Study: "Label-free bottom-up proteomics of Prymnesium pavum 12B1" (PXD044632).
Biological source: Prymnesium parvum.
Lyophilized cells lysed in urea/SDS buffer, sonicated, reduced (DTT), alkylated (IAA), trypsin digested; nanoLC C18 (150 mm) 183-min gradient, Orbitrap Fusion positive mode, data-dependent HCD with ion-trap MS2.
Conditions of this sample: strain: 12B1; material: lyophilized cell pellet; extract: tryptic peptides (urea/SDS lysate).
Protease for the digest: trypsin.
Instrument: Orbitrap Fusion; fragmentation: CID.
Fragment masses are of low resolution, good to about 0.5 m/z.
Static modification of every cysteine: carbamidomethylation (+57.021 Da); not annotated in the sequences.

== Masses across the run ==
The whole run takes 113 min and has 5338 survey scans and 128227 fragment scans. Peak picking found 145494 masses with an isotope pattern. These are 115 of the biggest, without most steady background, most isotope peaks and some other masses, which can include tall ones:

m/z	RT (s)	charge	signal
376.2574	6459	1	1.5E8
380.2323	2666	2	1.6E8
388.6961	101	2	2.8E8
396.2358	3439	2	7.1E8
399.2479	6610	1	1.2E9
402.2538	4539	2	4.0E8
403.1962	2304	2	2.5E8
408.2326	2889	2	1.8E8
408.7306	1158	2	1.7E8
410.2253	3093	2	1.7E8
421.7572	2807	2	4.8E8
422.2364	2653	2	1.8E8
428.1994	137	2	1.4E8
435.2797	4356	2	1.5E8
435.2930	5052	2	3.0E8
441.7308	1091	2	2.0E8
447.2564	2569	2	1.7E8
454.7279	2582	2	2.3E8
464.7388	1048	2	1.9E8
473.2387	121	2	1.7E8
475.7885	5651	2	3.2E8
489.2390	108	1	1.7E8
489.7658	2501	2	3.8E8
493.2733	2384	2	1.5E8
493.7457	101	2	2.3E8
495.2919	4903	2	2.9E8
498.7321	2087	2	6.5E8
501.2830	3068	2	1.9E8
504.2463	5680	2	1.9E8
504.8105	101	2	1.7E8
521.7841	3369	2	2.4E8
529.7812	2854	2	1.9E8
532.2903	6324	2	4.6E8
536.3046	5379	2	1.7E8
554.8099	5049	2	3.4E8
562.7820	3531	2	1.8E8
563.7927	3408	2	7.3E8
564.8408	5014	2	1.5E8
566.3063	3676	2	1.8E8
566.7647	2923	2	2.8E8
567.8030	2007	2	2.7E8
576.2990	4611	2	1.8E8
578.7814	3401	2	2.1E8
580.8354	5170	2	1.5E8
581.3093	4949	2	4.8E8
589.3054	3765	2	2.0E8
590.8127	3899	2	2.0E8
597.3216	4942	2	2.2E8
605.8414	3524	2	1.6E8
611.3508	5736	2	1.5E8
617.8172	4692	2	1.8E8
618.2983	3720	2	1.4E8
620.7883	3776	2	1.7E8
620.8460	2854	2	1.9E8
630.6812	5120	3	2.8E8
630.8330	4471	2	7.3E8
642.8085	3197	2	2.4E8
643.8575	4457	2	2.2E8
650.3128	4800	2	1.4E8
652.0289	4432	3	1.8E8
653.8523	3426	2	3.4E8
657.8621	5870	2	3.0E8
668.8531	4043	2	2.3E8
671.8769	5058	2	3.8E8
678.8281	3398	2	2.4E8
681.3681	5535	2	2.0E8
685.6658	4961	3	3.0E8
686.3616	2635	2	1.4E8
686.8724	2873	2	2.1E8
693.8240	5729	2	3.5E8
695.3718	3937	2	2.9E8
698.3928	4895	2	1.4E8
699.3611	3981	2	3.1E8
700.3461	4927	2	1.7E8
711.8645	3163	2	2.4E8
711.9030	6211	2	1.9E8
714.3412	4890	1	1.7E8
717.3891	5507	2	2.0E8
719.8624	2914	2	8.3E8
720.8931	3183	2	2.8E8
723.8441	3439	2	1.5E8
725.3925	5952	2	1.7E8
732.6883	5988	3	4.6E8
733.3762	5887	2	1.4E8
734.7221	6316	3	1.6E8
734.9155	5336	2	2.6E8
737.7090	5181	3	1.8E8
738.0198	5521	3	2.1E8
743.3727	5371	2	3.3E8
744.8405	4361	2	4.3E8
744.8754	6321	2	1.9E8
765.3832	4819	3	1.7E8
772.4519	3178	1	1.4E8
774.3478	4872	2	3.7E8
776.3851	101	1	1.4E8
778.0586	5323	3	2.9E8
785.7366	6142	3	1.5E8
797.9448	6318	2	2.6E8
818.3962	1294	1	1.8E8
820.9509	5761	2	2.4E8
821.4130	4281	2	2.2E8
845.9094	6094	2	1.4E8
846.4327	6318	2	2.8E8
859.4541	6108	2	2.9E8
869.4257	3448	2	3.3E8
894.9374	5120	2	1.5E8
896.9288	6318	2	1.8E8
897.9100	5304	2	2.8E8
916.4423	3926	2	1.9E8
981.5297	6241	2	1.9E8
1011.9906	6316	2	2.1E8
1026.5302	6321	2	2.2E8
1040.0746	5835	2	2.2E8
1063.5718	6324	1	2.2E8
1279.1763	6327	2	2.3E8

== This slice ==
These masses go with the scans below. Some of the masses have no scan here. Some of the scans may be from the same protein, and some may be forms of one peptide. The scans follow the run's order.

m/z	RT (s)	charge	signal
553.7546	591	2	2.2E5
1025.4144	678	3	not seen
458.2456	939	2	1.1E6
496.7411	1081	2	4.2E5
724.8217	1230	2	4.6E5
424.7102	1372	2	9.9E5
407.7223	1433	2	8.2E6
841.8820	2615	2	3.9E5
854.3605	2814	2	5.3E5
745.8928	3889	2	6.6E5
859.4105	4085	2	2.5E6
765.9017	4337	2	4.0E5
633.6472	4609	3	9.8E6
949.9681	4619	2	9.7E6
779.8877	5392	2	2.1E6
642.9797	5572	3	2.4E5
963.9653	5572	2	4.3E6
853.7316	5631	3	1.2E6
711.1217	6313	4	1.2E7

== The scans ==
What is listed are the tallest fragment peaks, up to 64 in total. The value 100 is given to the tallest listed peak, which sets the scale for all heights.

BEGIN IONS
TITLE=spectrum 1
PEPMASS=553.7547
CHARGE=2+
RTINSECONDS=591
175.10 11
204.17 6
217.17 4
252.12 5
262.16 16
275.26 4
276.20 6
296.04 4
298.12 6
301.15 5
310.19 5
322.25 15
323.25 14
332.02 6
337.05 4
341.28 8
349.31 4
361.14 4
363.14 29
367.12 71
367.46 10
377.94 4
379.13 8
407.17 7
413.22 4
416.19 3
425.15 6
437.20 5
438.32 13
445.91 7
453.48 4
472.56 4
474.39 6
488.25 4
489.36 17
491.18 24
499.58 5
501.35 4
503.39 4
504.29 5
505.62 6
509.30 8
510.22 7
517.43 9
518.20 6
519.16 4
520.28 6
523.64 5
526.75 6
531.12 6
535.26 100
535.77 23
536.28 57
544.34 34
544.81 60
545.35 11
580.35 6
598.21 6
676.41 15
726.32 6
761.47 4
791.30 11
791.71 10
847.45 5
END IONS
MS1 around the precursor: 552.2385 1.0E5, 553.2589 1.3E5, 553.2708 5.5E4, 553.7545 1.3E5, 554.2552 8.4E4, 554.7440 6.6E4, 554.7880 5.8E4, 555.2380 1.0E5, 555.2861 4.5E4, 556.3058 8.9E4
Fragment matches: 175.10 (y(1)) | 276.20 (y(2)) | 363.14 (y(3)) | 491.18 (y(4)) | 676.41 (y(6)) | 791.30 (y(7)) | 489.36 (y(9)^2) | 217.17 (b(2)) | 488.25 (b(5)) | 298.12 (b(3)-H2O) | 413.22 (b(4)-H2O) | 598.21 (b(6)-H2O) | 726.32 (b(7)-H2O) | 544.81 (p-H2O^2)
Candidates, best first: {"ESVDGQQSTR": 0.99}
From: Arf-GAP with coiled-coil, ANK repeat and PH domain-containing protein 2 (AB1Y20_017916, A0AB34JQE3)

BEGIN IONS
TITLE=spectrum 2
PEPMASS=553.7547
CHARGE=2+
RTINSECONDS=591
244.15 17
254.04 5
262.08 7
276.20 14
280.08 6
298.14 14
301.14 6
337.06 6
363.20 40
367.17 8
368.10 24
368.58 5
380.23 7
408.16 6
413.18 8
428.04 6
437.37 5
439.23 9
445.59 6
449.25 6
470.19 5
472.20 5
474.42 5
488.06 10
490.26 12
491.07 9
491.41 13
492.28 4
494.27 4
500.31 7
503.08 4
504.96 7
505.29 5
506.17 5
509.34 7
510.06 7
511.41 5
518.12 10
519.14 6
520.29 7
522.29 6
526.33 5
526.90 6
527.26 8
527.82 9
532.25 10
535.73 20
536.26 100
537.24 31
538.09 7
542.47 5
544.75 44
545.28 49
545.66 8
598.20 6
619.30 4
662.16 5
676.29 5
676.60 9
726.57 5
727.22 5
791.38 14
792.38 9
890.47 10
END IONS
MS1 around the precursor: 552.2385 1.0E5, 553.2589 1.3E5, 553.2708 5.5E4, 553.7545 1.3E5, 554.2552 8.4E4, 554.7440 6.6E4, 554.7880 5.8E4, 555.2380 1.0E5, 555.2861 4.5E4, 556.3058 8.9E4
Same precursor as scan 1 and at about the same time. Shared peaks include that scan's b(5), y(2), y(3), y(4), y(6) and y(7).
Fragment matches: 276.20 (y(2)) | 363.20 (y(3)) | 491.41 (y(4)) | 619.30 (y(5)) | 676.60 (y(6)) | 791.38 (y(7)) | 890.47 (y(8)) | 488.06 (b(5)) | 298.14 (b(3)-H2O) | 413.18 (b(4)-H2O) | 470.19 (b(5)-H2O) | 598.20 (b(6)-H2O) | 727.22 (b(7)-NH3) | 544.75 (p-H2O^2) | 492.28 (y(4) M+1)
Candidates, best first: {"ESVDGQQSTR": 0.99}
From: Arf-GAP with coiled-coil, ANK repeat and PH domain-containing protein 2 (AB1Y20_017916, A0AB34JQE3)

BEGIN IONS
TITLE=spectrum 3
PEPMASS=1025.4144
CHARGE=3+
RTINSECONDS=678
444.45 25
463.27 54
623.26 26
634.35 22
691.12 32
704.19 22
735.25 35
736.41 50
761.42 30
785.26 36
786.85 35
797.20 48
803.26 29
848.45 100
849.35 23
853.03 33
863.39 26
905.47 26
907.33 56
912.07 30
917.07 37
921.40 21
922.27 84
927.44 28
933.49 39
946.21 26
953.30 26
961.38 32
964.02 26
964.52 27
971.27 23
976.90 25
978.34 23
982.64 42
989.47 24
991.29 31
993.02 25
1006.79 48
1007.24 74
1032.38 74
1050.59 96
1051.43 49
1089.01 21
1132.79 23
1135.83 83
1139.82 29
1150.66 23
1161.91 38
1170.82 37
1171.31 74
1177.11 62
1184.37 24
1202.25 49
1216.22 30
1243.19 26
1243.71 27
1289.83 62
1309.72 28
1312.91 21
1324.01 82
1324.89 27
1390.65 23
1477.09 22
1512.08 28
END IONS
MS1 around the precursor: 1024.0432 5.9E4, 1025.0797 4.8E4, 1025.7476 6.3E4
Fragment matches: -
Candidates, best first: no reliable match

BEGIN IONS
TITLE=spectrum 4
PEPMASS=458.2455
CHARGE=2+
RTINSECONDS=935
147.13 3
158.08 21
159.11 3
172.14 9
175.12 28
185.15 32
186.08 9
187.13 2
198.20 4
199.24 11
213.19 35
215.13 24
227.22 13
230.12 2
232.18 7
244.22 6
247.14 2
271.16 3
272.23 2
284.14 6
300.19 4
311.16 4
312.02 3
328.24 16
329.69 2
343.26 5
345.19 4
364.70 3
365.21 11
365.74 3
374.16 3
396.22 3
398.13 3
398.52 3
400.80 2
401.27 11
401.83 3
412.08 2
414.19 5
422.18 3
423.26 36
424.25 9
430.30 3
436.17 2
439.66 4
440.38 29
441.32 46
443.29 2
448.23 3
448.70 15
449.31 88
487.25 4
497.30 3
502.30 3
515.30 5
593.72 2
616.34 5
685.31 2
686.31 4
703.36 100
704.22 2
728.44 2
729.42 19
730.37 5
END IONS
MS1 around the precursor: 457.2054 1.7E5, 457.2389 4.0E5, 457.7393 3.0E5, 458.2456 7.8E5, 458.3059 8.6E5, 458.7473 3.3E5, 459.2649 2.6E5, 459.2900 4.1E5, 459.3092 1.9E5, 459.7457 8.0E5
Fragment matches: 175.12 (y(1)) | 401.27 (y(3)) | 502.30 (y(4)) | 616.34 (y(5)) | 703.36 (y(6)) | 213.19 (b(2)) | 300.19 (b(3)) | 414.19 (b(4)) | 515.30 (b(5)) | 158.08 (y(1)-NH3) | 685.31 (y(6)-H2O) | 686.31 (y(6)-NH3) | 396.22 (b(4)-H2O) | 497.30 (b(5)-H2O) | 185.15 (a(2)) | 449.31 (p-H2O^2) | 704.22 (y(6) M+1)
Candidates, best first: {"LVSNTPER": 0.99}
From: Photosystem II reaction center Psb28 protein (AB1Y20_000943, A0AB34K9T3)

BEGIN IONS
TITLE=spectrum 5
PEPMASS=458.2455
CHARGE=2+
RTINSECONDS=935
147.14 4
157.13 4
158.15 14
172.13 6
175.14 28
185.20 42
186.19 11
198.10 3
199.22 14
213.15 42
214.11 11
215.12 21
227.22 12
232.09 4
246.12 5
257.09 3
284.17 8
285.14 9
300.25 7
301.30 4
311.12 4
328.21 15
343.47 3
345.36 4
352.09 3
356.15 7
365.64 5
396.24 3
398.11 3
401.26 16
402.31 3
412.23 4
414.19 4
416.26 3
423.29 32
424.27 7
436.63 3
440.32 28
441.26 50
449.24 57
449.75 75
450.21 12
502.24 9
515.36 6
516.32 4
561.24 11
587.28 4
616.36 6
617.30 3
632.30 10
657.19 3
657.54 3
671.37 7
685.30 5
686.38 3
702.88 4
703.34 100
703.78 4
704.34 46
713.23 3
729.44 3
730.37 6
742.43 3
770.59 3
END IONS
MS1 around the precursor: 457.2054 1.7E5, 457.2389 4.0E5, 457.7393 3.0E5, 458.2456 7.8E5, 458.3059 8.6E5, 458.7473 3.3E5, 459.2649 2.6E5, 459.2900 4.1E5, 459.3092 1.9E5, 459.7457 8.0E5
Same precursor as scan 4 and at about the same time. Shared peaks include that scan's b(3), b(4), b(5), y(1), y(3), y(4), y(5) and y(6).
Fragment matches: 175.14 (y(1)) | 401.26 (y(3)) | 502.24 (y(4)) | 616.36 (y(5)) | 703.34 (y(6)) | 213.15 (b(2)) | 300.25 (b(3)) | 414.19 (b(4)) | 515.36 (b(5)) | 157.13 (y(1)-H2O) | 158.15 (y(1)-NH3) | 685.30 (y(6)-H2O) | 396.24 (b(4)-H2O) | 185.20 (a(2)) | 449.24 (p-H2O^2) | 402.31 (y(3) M+1) | 617.30 (y(5) M+1)
Candidates, best first: {"LVSNTPER": 0.98}
From: Photosystem II reaction center Psb28 protein (AB1Y20_000943, A0AB34K9T3)

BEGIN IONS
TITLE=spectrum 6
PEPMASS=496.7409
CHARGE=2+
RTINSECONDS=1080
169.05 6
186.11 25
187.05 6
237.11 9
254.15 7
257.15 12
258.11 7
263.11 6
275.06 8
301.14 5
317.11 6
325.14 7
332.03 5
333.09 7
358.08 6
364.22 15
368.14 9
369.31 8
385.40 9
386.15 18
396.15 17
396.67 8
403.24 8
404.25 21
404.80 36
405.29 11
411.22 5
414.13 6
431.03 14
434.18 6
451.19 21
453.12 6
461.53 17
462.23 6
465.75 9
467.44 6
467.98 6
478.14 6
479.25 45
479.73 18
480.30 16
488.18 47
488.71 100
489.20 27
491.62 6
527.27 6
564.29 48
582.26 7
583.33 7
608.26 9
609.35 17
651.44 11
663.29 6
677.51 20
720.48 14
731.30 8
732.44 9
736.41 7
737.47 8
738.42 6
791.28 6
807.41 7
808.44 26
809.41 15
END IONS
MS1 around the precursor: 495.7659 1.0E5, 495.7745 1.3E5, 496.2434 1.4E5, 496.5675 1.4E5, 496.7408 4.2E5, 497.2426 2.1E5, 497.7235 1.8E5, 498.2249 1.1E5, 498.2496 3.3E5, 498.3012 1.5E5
Fragment matches: 333.09 (y(3)) | 404.25 (y(4)) | 608.26 (y(6)) | 736.41 (y(7)) | 807.41 (y(8)) | 186.11 (b(2)) | 257.15 (b(3)) | 385.40 (b(4)) | 386.15 (y(4)-H2O) | 169.05 (b(2)-NH3) | 368.14 (b(4)-NH3) | 461.53 (y(9)^2 or y(5)) | 488.18 (p-H2O^2) | 488.71 (p-NH3^2)
Candidates, best first: {"ANAQFGAGEK": 0.99}
From: peptidylprolyl isomerase (AB1Y20_003239, A0AB34JB02)

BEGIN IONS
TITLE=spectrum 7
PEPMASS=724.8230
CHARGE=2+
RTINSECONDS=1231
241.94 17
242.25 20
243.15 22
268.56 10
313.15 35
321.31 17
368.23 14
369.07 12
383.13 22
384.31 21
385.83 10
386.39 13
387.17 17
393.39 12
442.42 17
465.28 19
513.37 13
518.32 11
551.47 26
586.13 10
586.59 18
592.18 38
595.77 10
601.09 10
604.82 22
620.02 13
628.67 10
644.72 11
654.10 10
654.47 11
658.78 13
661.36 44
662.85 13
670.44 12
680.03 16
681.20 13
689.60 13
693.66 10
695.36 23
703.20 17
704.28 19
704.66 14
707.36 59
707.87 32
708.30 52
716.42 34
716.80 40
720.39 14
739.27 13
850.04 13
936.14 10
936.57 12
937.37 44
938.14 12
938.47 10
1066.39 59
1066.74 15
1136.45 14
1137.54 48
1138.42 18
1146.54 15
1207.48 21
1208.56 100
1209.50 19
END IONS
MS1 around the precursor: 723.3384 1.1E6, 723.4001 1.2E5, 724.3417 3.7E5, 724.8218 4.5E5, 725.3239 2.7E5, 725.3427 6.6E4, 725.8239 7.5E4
Fragment matches: 592.18 (y(4)) | 720.39 (y(5)) | 936.57 (y(7)) | 1136.45 (y(9)) | 1207.48 (y(10)) | 242.25 (b(2)) | 313.15 (b(3)) | 513.37 (b(5)) | 703.20 (y(5)-NH3) | 716.80 (p-NH3^2)
Candidates, best first: {"LQAAESEQQCER": 0.90}
From: peptidylprolyl isomerase (AB1Y20_003239, A0AB34JB02)

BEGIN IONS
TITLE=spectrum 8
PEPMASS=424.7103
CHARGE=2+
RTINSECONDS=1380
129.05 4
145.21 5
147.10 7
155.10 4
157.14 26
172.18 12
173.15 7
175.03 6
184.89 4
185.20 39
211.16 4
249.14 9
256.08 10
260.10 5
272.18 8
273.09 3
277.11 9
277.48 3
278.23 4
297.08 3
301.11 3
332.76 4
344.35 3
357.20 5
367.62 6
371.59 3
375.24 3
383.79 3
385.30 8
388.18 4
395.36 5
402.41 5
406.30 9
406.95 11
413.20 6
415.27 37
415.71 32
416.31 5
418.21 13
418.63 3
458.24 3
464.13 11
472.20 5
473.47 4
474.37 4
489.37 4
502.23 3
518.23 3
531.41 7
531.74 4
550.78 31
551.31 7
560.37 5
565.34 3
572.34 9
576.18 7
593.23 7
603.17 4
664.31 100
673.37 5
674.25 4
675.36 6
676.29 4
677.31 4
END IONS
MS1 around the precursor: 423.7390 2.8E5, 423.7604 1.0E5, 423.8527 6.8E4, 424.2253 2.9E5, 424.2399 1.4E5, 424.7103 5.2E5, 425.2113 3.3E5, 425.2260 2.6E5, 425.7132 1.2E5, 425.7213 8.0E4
Fragment matches: 147.10 (y(1)) | 406.95 (y(3)) | 464.13 (y(4)) | 593.23 (y(5)) | 664.31 (y(6)) | 185.20 (b(2)) | 256.08 (b(3)) | 385.30 (b(4)) | 157.14 (a(2)) | 415.27 (p-H2O^2)
Candidates, best first: {"ALAEGEMK": 0.99}
From: Distal membrane arm assembly complex 2-like protein (AB1Y20_000306, A0AB34K5Y9)

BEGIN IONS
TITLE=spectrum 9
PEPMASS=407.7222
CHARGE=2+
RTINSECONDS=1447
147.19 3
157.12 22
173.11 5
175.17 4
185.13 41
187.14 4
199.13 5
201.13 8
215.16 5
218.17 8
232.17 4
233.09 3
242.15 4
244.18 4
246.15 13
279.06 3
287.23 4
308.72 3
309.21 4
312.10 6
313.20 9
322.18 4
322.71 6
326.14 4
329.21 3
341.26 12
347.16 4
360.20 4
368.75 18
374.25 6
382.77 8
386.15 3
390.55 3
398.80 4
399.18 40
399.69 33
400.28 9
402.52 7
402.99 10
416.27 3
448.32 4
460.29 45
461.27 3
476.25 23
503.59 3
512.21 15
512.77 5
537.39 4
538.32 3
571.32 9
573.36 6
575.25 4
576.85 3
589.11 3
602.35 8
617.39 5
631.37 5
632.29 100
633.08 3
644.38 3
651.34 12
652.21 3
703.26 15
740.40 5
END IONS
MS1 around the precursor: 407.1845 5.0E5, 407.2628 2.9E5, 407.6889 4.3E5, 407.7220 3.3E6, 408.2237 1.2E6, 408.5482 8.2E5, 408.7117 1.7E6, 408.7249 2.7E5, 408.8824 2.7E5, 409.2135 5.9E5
Fragment matches: 147.19 (y(1)) | 416.27 (y(3)) | 632.29 (y(5)) | 703.26 (y(6)) | 312.10 (b(3)) | 512.21 (b(5)) | 651.34 (b(6)-NH3) | 399.69 (p-NH3^2) | 652.21 (b(6)-NH3 M+1)
Candidates, best first: {"[Gln->pyro-Glu]-QAESLRK": 0.60, "DPVERAK": 0.10}
From: Alpha-1,4-N-acetylglucosaminyltransferase (AB1Y20_023654, A0AB34JEB3), if the peptide is right

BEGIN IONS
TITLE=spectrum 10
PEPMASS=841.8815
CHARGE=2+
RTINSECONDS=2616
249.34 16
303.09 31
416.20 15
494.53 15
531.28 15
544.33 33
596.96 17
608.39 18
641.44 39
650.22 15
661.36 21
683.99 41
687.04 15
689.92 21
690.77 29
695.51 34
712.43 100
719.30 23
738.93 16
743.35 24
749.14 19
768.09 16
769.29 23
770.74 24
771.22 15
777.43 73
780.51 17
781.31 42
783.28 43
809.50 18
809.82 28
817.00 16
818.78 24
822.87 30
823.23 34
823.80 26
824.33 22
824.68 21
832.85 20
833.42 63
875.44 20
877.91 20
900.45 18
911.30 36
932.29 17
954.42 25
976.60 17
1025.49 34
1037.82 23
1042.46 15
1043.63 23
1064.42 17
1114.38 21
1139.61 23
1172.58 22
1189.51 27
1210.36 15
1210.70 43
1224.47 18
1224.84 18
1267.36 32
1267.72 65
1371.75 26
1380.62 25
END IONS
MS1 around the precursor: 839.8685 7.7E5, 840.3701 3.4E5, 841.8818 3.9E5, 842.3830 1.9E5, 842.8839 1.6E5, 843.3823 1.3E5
Fragment matches: 641.44 (y(5)) | 712.43 (y(6)) | 783.28 (y(7)) | 911.30 (y(8)) | 1025.49 (y(9)) | 1139.61 (y(10)) | 1210.70 (y(11)) | 1267.72 (y(12)) | 1380.62 (y(13)) | 690.77 (y(13)^2) | 303.09 (b(3)) | 416.20 (b(4)) | 544.33 (b(6)) | 900.45 (b(9)) | 1042.46 (b(11)) | 1189.51 (b(12)) | 954.42 (b(10)-NH3) | 1172.58 (b(12)-NH3) | 1371.75 (b(14)-H2O) | 832.85 (p-H2O^2)
Candidates, best first: {"AACIGANNQAAM[Oxidation]SLM[Oxidation]K": 0.99}
From: Proteasome subunit alpha type (AB1Y20_010952, A0AB34IQR0)

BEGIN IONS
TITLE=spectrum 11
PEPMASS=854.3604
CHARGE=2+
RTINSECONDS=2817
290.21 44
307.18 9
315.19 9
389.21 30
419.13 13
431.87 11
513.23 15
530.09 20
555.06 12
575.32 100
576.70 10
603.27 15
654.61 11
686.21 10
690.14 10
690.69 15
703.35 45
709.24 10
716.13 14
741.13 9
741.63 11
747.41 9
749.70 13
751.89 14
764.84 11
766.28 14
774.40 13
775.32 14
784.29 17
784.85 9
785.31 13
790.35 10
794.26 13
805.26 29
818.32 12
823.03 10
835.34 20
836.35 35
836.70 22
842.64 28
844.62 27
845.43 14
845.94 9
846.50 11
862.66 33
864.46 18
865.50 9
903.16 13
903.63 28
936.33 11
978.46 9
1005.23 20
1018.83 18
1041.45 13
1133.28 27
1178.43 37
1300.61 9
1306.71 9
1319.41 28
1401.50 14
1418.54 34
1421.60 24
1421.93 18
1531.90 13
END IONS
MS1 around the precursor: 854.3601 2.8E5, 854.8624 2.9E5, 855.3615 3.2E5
Fragment matches: 290.21 (y(2)) | 389.21 (y(3)) | 575.32 (y(5)) | 703.35 (y(6)) | 903.63 (y(8)) | 1178.43 (y(10)) | 1306.71 (y(11)) | 1421.60 (y(12)) | 775.32 (y(13)^2) | 530.09 (b(5)) | 690.14 (b(6)) | 805.26 (b(7)) | 1005.23 (b(9)) | 1133.28 (b(10)) | 1319.41 (b(12)) | 1418.54 (b(13)) | 686.21 (y(6)-NH3) | 513.23 (b(5)-NH3) | 1401.50 (b(13)-NH3)
Candidates, best first: {"SAQDQCDSLQGEVDR": 0.99}
From: C2 NT-type domain-containing protein (AB1Y20_021771, A0AB34JME7)

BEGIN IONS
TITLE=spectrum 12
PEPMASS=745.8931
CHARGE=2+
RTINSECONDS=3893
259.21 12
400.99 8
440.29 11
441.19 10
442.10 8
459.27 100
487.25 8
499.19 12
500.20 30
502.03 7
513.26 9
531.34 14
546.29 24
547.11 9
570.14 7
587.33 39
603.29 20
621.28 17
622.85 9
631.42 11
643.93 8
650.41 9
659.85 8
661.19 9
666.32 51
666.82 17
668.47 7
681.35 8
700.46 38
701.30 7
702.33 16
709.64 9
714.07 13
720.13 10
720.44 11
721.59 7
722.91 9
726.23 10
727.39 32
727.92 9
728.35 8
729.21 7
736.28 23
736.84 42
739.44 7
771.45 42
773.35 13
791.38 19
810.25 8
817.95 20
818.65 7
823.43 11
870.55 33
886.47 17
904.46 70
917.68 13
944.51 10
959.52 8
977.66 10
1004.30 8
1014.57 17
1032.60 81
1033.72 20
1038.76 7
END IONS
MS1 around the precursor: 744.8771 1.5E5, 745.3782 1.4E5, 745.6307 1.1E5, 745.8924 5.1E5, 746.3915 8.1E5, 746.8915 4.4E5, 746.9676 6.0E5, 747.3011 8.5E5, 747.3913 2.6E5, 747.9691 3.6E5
Fragment matches: 459.27 (y(4)) | 587.33 (y(5)) | 700.46 (y(6)) | 771.45 (y(7)) | 870.55 (y(8)) | 659.85 (y(12)^2) | 621.28 (b(6)) | 720.44 (b(7)) | 791.38 (b(8)) | 904.46 (b(9)) | 1032.60 (b(10)) | 603.29 (b(6)-H2O) | 702.33 (b(7)-H2O) | 773.35 (b(8)-H2O) | 886.47 (b(9)-H2O) | 1014.57 (b(10)-H2O) | 736.84 (p-H2O^2) | 701.30 (y(6) M+1) | 1033.72 (b(10) M+1)
Candidates, best first: {"ATYGEVVALQPTNK": 0.90}
From: peptidylprolyl isomerase (AB1Y20_003239, A0AB34JB02)

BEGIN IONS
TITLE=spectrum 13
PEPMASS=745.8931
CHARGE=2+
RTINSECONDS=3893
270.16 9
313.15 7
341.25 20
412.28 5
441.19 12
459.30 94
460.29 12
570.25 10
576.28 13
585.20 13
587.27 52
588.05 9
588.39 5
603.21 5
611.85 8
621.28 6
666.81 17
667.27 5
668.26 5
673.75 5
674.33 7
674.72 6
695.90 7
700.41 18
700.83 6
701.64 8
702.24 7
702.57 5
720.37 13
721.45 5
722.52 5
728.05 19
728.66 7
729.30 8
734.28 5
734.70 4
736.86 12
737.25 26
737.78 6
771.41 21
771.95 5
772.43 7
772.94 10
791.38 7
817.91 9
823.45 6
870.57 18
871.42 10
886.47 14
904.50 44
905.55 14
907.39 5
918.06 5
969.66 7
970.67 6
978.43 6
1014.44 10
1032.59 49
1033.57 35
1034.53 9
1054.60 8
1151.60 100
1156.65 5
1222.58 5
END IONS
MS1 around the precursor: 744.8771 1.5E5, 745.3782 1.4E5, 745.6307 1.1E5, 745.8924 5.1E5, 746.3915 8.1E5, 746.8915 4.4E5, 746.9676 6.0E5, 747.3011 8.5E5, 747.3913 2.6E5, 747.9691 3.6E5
The same precursor as scan 12 and at about the same time. Shared peaks include scan 12's b(8), b(9), b(10), y(4), y(5), y(6), y(7) and y(8).
Fragment matches: 459.30 (y(4)) | 587.27 (y(5)) | 700.41 (y(6)) | 771.41 (y(7)) | 870.57 (y(8)) | 969.66 (y(9)) | 621.28 (b(6)) | 720.37 (b(7)) | 791.38 (b(8)) | 904.50 (b(9)) | 1032.59 (b(10)) | 441.19 (y(4)-H2O) | 570.25 (y(5)-NH3) | 603.21 (b(6)-H2O) | 886.47 (b(9)-H2O) | 737.25 (p-H2O^2) | 460.29 (y(4) M+1) | 721.45 (b(7) M+1) | 871.42 (y(8) M+1) | 905.55 (b(9) M+1) | 1033.57 (b(10) M+1)
Candidates, best first: {"ATYGEVVALQPTNK": 0.90}
From: peptidylprolyl isomerase (AB1Y20_003239, A0AB34JB02)

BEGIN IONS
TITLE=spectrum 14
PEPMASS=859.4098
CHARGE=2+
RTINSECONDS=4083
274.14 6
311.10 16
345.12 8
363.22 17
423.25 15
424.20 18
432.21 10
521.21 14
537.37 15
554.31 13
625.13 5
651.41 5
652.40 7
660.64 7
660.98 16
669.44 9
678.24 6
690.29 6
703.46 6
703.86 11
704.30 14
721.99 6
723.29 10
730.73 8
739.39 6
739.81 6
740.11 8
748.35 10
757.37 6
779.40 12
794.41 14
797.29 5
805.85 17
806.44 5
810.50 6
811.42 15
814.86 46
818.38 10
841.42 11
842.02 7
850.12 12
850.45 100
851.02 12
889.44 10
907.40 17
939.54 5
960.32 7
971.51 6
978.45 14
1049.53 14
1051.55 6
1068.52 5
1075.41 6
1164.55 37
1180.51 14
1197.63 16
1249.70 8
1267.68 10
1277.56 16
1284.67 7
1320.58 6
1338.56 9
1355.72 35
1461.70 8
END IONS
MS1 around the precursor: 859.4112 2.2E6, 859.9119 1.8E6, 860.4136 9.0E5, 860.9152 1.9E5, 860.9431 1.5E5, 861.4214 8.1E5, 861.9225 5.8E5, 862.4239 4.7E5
Fragment matches: 363.22 (y(4)) | 521.21 (y(6)) | 779.40 (y(8)) | 907.40 (y(9)) | 978.45 (y(10)) | 1049.53 (y(11)) | 1164.55 (y(12)) | 1277.56 (y(13)) | 1461.70 (y(15)) | 554.31 (b(5)) | 669.44 (b(6)) | 811.42 (b(8)) | 939.54 (b(9)) | 1068.52 (b(10)) | 1197.63 (b(11)) | 1284.67 (b(12)) | 1355.72 (b(13)) | 721.99 (b(14)^2) | 757.37 (b(15)^2) | 814.86 (b(16)^2) | 345.12 (y(4)-H2O) | 889.44 (y(9)-H2O) | 311.10 (b(3)-NH3) | 423.25 (b(4)-H2O) | 424.20 (b(4)-NH3) | 537.37 (b(5)-NH3) | 651.41 (b(6)-H2O) | 652.40 (b(6)-NH3) | 723.29 (b(7)-NH3) | 794.41 (b(8)-NH3) | 1051.55 (b(10)-NH3) | 1180.51 (b(11)-NH3) | 1267.68 (b(12)-NH3) | 850.45 (p-H2O^2)
Candidates, best first: {"QQALLDAAKEESASADA": 0.99}
From: Proteasome subunit alpha type (AB1Y20_010952, A0AB34IQR0)

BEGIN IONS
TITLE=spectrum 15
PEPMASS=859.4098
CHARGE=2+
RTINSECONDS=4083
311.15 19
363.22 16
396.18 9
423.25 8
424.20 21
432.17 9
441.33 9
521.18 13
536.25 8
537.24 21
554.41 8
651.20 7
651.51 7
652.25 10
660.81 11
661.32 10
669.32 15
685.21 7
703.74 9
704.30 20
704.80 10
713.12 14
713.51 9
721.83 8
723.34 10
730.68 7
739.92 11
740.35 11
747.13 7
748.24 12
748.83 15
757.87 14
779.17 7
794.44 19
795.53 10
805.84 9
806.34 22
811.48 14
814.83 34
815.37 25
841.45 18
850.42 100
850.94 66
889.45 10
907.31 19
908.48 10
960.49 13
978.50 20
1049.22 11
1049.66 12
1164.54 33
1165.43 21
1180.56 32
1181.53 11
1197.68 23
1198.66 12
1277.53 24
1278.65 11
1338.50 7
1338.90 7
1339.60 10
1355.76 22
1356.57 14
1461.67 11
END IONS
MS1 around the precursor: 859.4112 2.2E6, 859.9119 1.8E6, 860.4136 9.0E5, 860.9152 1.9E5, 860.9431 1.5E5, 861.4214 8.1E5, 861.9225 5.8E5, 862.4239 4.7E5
Same precursor as scan 14 and at about the same time. The peaks in common include that scan's y(4), y(6), y(9), y(10), y(11), y(12), y(13) and y(15).
Fragment matches: 363.22 (y(4)) | 521.18 (y(6)) | 907.31 (y(9)) | 978.50 (y(10)) | 1049.66 (y(11)) | 1164.54 (y(12)) | 1277.53 (y(13)) | 1461.67 (y(15)) | 441.33 (b(4)) | 554.41 (b(5)) | 669.32 (b(6)) | 740.35 (b(7)) | 811.48 (b(8)) | 1197.68 (b(11)) | 1355.76 (b(13)) | 814.83 (b(16)^2) | 889.45 (y(9)-H2O) | 960.49 (y(10)-H2O) | 311.15 (b(3)-NH3) | 423.25 (b(4)-H2O) | 424.20 (b(4)-NH3) | 537.24 (b(5)-NH3) | 651.51 (b(6)-H2O) | 723.34 (b(7)-NH3) | 794.44 (b(8)-NH3) | 1180.56 (b(11)-NH3) | 850.42 (p-H2O^2) | 908.48 (y(9) M+1) | 1165.43 (y(12) M+1) | 1181.53 (b(11)-NH3 M+1) | 1198.66 (b(11) M+1) | 1278.65 (y(13) M+1) | 1356.57 (b(13) M+1)
Candidates, best first: {"QQALLDAAKEESASADA": 0.99}
From: Proteasome subunit alpha type (AB1Y20_010952, A0AB34IQR0)

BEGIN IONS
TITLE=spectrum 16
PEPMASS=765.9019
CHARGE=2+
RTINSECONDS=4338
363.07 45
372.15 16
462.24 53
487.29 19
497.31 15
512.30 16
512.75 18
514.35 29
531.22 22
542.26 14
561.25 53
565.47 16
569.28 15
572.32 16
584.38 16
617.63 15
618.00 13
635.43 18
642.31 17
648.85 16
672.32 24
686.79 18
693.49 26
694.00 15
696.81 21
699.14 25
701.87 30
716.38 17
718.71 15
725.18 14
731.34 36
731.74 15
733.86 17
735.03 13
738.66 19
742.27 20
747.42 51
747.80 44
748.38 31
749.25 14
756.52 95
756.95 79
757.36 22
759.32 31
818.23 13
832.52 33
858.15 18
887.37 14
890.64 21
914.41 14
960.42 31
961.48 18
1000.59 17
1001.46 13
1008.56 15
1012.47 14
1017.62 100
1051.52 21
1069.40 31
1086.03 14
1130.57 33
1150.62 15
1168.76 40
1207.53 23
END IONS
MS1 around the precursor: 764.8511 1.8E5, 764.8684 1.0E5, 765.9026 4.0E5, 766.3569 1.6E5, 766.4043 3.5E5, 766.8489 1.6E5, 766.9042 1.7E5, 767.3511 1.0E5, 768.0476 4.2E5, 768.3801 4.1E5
Fragment matches: 363.07 (y(3)) | 462.24 (y(4)) | 561.25 (y(5)) | 731.34 (y(7)) | 832.52 (y(8)) | 960.42 (y(9)) | 1017.62 (y(10)) | 1130.57 (y(11)) | 686.79 (y(13)^2) | 514.35 (b(5)) | 699.14 (b(7)) | 1069.40 (b(11)) | 1168.76 (b(12)) | 497.31 (b(5)-NH3) | 1051.52 (b(11)-H2O) | 1150.62 (b(12)-H2O) | 1207.53 (b(13)-H2O) | 756.52 (p-H2O^2) | 961.48 (y(9) M+1)
Candidates, best first: {"ASNQLGQTGIVVGMR": 0.99}
From: UBC core domain-containing protein (AB1Y20_008763, A0AB34IVH7)

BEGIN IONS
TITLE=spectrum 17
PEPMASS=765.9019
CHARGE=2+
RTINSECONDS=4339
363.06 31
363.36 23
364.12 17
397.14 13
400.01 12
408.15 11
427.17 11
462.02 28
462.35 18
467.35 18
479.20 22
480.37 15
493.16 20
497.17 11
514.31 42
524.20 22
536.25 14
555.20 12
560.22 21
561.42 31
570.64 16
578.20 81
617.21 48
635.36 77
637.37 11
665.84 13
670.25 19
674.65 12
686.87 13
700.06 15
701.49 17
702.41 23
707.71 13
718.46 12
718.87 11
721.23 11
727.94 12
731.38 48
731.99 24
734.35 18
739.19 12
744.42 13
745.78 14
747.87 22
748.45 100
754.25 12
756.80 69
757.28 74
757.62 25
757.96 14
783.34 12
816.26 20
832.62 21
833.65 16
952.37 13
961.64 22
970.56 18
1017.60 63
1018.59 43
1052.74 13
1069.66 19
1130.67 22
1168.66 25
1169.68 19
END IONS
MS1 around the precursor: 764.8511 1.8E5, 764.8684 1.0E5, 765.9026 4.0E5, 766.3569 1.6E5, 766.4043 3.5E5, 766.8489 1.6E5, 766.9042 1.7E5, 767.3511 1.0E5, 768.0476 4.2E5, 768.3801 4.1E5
The same precursor as scan 16 and at about the same time. The peaks in common include scan 16's y(3), y(4), y(5), y(7), y(8), y(10), y(11) and y(13)^2.
Fragment matches: 363.06 (y(3)) | 462.35 (y(4)) | 561.42 (y(5)) | 731.38 (y(7)) | 832.62 (y(8)) | 1017.60 (y(10)) | 1130.67 (y(11)) | 686.87 (y(13)^2) | 514.31 (b(5)) | 970.56 (b(10)) | 1069.66 (b(11)) | 1168.66 (b(12)) | 497.17 (b(5)-NH3) | 783.34 (b(8)-NH3) | 757.28 (p-H2O^2) | 1018.59 (y(10) M+1) | 1169.68 (b(12) M+1)
Candidates, best first: {"ASNQLGQTGIVVGMR": 0.99}
From: UBC core domain-containing protein (AB1Y20_008763, A0AB34IVH7)

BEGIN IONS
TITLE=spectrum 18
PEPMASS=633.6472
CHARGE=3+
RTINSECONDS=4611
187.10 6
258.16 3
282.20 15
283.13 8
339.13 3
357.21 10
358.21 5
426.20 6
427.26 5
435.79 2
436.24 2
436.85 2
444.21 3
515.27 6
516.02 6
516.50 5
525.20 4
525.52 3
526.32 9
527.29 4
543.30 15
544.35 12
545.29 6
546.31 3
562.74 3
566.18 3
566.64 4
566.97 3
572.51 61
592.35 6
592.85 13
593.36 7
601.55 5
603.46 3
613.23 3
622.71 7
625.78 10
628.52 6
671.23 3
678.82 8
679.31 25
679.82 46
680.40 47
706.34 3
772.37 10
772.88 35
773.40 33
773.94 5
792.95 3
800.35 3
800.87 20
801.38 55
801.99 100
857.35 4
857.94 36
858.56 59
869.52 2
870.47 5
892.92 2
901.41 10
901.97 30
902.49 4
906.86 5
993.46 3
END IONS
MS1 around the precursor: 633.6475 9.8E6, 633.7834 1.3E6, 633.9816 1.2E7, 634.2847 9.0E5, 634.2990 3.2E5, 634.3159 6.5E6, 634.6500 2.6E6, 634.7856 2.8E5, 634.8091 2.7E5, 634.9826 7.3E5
Fragment matches: 772.37 (y(6)) | 869.52 (y(7)) | 679.31 (y(12)^2) | 800.87 (y(14)^2) | 187.10 (b(2)) | 357.21 (b(4)) | 901.41 (b(9)) | 258.16 (y(2)-NH3) | 282.20 (b(3)-H2O) | 543.30 (b(5) or y(9)^2)
Candidates, best first: {"VSLGWSSPSEPNHVFQK": 0.90}
From: Uncharacterized protein (AB1Y20_004864, A0AB34IYP7)

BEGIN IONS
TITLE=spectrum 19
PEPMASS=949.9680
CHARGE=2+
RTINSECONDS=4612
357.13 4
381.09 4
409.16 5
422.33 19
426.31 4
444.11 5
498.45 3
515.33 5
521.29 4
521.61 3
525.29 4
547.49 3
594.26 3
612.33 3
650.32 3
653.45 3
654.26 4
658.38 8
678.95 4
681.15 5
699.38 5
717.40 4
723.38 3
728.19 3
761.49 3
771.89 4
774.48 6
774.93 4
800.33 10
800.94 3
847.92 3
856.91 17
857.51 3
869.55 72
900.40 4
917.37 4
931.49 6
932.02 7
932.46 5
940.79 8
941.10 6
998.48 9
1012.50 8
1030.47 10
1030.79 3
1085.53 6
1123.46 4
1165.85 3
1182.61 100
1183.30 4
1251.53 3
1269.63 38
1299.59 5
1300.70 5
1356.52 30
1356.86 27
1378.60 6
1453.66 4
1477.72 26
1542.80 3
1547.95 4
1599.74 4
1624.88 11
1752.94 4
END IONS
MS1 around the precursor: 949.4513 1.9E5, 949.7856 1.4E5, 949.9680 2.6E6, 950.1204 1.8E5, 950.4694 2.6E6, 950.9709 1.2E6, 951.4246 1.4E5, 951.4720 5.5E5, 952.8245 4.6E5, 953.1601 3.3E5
Same neutral mass as scan 18, in a different charge state and at about the same time. Shared peaks include scan 18's b(4), y(7) and y(12)^2.
Fragment matches: 422.33 (y(3)) | 521.29 (y(4)) | 658.38 (y(5)) | 869.55 (y(7)) | 998.48 (y(8)) | 1085.53 (y(9)) | 1182.61 (y(10)) | 1269.63 (y(11)) | 1356.52 (y(12)) | 678.95 (y(12)^2) | 1542.80 (y(13)) | 771.89 (y(13)^2) | 1599.74 (y(14)) | 800.33 (y(14)^2) | 856.91 (y(15)^2) | 900.40 (y(16)^2) | 357.13 (b(4)) | 717.40 (b(7)) | 1030.47 (b(10)) | 1378.60 (b(13)) | 1477.72 (b(14)) | 1624.88 (b(15)) | 1752.94 (b(16)) | 1251.53 (y(11)-H2O) | 525.29 (b(5)-H2O) | 612.33 (b(6)-H2O) | 699.38 (b(7)-H2O) | 1012.50 (b(10)-H2O) | 515.33 (a(5)) | 941.10 (p-H2O^2)
Candidates, best first: {"VSLGWSSPSEPNHVFQK": 0.99}
From: Uncharacterized protein (AB1Y20_004864, A0AB34IYP7)

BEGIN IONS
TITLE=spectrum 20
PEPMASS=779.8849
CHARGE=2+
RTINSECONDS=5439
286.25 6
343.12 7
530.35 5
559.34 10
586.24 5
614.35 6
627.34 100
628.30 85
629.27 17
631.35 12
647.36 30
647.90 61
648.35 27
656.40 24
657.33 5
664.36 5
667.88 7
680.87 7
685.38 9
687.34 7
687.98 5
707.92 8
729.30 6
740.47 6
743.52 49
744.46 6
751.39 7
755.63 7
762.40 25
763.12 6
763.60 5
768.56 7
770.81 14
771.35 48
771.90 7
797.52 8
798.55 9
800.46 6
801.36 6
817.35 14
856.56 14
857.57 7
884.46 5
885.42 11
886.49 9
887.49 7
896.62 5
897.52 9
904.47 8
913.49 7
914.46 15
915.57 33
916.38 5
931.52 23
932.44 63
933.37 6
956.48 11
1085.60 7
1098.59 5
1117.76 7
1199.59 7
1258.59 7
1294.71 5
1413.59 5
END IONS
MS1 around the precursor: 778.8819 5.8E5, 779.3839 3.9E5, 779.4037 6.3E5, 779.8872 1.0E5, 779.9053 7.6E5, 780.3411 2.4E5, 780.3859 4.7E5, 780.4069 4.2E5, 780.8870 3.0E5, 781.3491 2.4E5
Fragment matches: -
Candidates, best first: no peptide assigned

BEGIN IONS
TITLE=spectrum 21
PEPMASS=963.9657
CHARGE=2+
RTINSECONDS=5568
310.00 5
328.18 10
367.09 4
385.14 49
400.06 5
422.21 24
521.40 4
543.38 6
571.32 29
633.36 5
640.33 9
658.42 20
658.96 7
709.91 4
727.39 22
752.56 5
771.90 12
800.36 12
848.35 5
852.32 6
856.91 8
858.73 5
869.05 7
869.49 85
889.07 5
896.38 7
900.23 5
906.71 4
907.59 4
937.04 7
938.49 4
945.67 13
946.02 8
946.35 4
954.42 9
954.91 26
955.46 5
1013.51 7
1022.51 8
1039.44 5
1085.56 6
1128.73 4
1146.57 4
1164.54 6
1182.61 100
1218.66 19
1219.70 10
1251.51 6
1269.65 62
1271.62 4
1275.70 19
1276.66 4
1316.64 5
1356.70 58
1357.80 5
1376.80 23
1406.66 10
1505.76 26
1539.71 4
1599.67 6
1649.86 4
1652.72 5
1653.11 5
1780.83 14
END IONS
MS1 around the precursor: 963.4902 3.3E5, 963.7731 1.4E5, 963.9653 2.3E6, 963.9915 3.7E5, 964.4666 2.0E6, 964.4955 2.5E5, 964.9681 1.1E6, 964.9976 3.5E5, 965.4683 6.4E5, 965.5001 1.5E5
Compared with scan 19, this peptide measures about 28.00 Da heavier. Recurring here: scan 19's y(9), y(10), y(11), y(12), y(13)^2, y(14), y(14)^2 and y(15)^2. Shifted by that mass: that scan's b(4) to 385.14, b(13) to 1406.66, b(14) to 1505.76, b(15) to 1652.72, b(16) to 1780.83.
Fragment matches: 422.21 (y(3)) | 521.40 (y(4)) | 869.49 (y(7)) | 1085.56 (y(9)) | 1182.61 (y(10)) | 1269.65 (y(11)) | 1356.70 (y(12)) | 771.90 (y(13)^2) | 1599.67 (y(14)) | 800.36 (y(14)^2) | 856.91 (y(15)^2) | 328.18 (b(3)) | 385.14 (b(4)) | 571.32 (b(5)) | 1406.66 (b(13)) | 1505.76 (b(14)) | 1652.72 (b(15)) | 1780.83 (b(16)) | 1164.54 (y(10)-H2O) | 367.09 (b(4)-H2O) | 640.33 (b(6)-H2O) | 727.39 (b(7)-H2O) | 658.42 (y(5) or b(6)) | 954.91 (p-H2O^2) | 1357.80 (y(12) M+1)
Candidates, best first: {"[Formyl]-VSLGWSSPSEPNHVFQK": 0.90}
From: Uncharacterized protein (AB1Y20_004864, A0AB34IYP7)

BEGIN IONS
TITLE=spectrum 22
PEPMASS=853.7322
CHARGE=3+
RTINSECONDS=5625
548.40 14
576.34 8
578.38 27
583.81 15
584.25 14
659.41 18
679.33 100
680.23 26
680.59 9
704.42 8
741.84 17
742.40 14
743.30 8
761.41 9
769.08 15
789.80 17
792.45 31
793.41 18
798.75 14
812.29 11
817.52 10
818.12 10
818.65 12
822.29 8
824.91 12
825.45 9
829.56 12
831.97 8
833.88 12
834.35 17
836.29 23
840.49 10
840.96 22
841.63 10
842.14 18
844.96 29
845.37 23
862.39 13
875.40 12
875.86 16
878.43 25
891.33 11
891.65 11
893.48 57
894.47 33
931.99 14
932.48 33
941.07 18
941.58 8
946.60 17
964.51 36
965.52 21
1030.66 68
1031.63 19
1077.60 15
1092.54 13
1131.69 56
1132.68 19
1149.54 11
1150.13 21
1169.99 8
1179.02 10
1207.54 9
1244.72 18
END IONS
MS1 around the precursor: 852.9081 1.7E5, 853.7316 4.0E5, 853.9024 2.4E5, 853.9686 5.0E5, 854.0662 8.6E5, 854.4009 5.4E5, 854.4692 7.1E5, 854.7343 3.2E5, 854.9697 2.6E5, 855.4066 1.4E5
Fragment matches: 578.38 (y(5)) | 679.33 (y(6)) | 792.45 (y(7)) | 893.48 (y(8)) | 964.51 (y(9)) | 1077.60 (y(10)) | 840.49 (y(15)^2) | 1149.54 (y(21)^2) | 741.84 (b(13)^2) | 833.88 (b(15)^2) | 941.07 (b(17)^2) | 1179.02 (b(21)^2) | 1207.54 (b(22)^2) | 862.39 (b(8)-H2O) | 1092.54 (b(10) or y(20)^2) | 680.23 (y(6) M+1) | 793.41 (y(7) M+1) | 894.47 (y(8) M+1) | 965.52 (y(9) M+1)
Candidates, best first: {"TCDSTTLTPDKFDIATITCVDGK": 0.99}
From: Proteasome subunit alpha type (AB1Y20_010952, A0AB34IQR0)

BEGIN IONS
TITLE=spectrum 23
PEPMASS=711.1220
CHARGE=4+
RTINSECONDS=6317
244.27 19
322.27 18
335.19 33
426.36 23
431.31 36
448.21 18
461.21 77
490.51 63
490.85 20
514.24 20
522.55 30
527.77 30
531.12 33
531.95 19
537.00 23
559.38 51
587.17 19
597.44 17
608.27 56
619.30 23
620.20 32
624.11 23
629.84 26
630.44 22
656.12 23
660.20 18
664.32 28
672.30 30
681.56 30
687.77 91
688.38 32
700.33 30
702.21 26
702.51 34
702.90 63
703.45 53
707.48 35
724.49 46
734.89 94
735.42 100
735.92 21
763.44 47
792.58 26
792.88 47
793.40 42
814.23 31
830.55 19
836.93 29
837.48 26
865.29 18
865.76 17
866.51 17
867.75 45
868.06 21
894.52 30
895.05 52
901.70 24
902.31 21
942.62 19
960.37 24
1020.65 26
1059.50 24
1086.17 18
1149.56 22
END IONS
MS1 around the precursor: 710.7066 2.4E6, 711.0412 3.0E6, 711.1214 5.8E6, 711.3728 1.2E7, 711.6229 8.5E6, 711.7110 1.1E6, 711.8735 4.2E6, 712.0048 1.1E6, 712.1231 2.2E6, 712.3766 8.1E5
Fragment matches: 322.27 (y(2)) | 619.30 (y(5)) | 960.37 (y(8)) | 734.89 (y(13)^2) | 490.51 (y(13)^3) | 894.52 (y(16)^2) | 867.75 (y(24)^3) | 559.38 (b(5)) | 672.30 (b(6)) | 527.77 (b(10)^2) | 687.77 (b(13)^2) | 703.45 (b(20)^3) | 629.84 (b(12)^2 or y(11)^2) | 792.58 (y(14)^2 or b(15)^2)
Candidates, best first: {"LKPGYIPGDLGFDPLGLKPEDPAEFR": 0.99}
From: Uncharacterized protein (AB1Y20_004864, A0AB34IYP7)

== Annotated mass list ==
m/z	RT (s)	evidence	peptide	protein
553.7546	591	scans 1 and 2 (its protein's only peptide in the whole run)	ESVDGQQSTR	Arf-GAP with coiled-coil, ANK repeat and PH domain-containing protein 2 (A0AB34JQE3) (rests on one peptide)
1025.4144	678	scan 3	unlabelled	-
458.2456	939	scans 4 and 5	LVSNTPER	Photosystem II reaction center Psb28 protein (A0AB34K9T3)
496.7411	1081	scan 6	ANAQFGAGEK	peptidylprolyl isomerase (A0AB34JB02)
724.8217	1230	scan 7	LQAAESEQQCER	peptidylprolyl isomerase (A0AB34JB02)
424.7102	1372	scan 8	ALAEGEMK	Distal membrane arm assembly complex 2-like protein (A0AB34K5Y9)
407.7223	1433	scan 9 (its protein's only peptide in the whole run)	[Gln->pyro-Glu]-QAESLRK (uncertain)	Alpha-1,4-N-acetylglucosaminyltransferase (A0AB34JEB3), if the peptide is right (rests on one peptide)
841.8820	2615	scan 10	AACIGANNQAAM[Oxidation]SLM[Oxidation]K	Proteasome subunit alpha type (A0AB34IQR0)
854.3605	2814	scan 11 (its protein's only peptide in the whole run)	SAQDQCDSLQGEVDR	C2 NT-type domain-containing protein (A0AB34JME7) (rests on one peptide)
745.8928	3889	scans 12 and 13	ATYGEVVALQPTNK	peptidylprolyl isomerase (A0AB34JB02)
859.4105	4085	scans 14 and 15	QQALLDAAKEESASADA	Proteasome subunit alpha type (A0AB34IQR0)
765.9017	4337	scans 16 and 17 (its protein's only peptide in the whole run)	ASNQLGQTGIVVGMR	UBC core domain-containing protein (A0AB34IVH7) (rests on one peptide)
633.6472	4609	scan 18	VSLGWSSPSEPNHVFQK	Uncharacterized protein (A0AB34IYP7)
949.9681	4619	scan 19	VSLGWSSPSEPNHVFQK	Uncharacterized protein (A0AB34IYP7)
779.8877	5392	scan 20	unlabelled	-
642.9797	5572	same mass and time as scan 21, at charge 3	[Formyl]-VSLGWSSPSEPNHVFQK	Uncharacterized protein (A0AB34IYP7)
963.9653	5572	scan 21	[Formyl]-VSLGWSSPSEPNHVFQK	Uncharacterized protein (A0AB34IYP7)
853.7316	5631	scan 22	TCDSTTLTPDKFDIATITCVDGK	Proteasome subunit alpha type (A0AB34IQR0)
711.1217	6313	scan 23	LKPGYIPGDLGFDPLGLKPEDPAEFR	Uncharacterized protein (A0AB34IYP7)

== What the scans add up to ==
- Scans 6, 7, 12 and 13: 3 peptides of peptidylprolyl isomerase (AB1Y20_003239, A0AB34JB02). These scans cover residues 59-70, 559-568 and 653-666 of its 683 residues.
- Scans 10, 14, 15 and 22: 3 peptides of Proteasome subunit alpha type (AB1Y20_010952, A0AB34IQR0). These scans cover residues 161-176, 200-222 and 233-249 of its 249 residues.
- Scans 18, 19, 21 and 23: 2 peptides of Uncharacterized protein (AB1Y20_004864, A0AB34IYP7). These scans cover residues 134-176 of its 216 residues.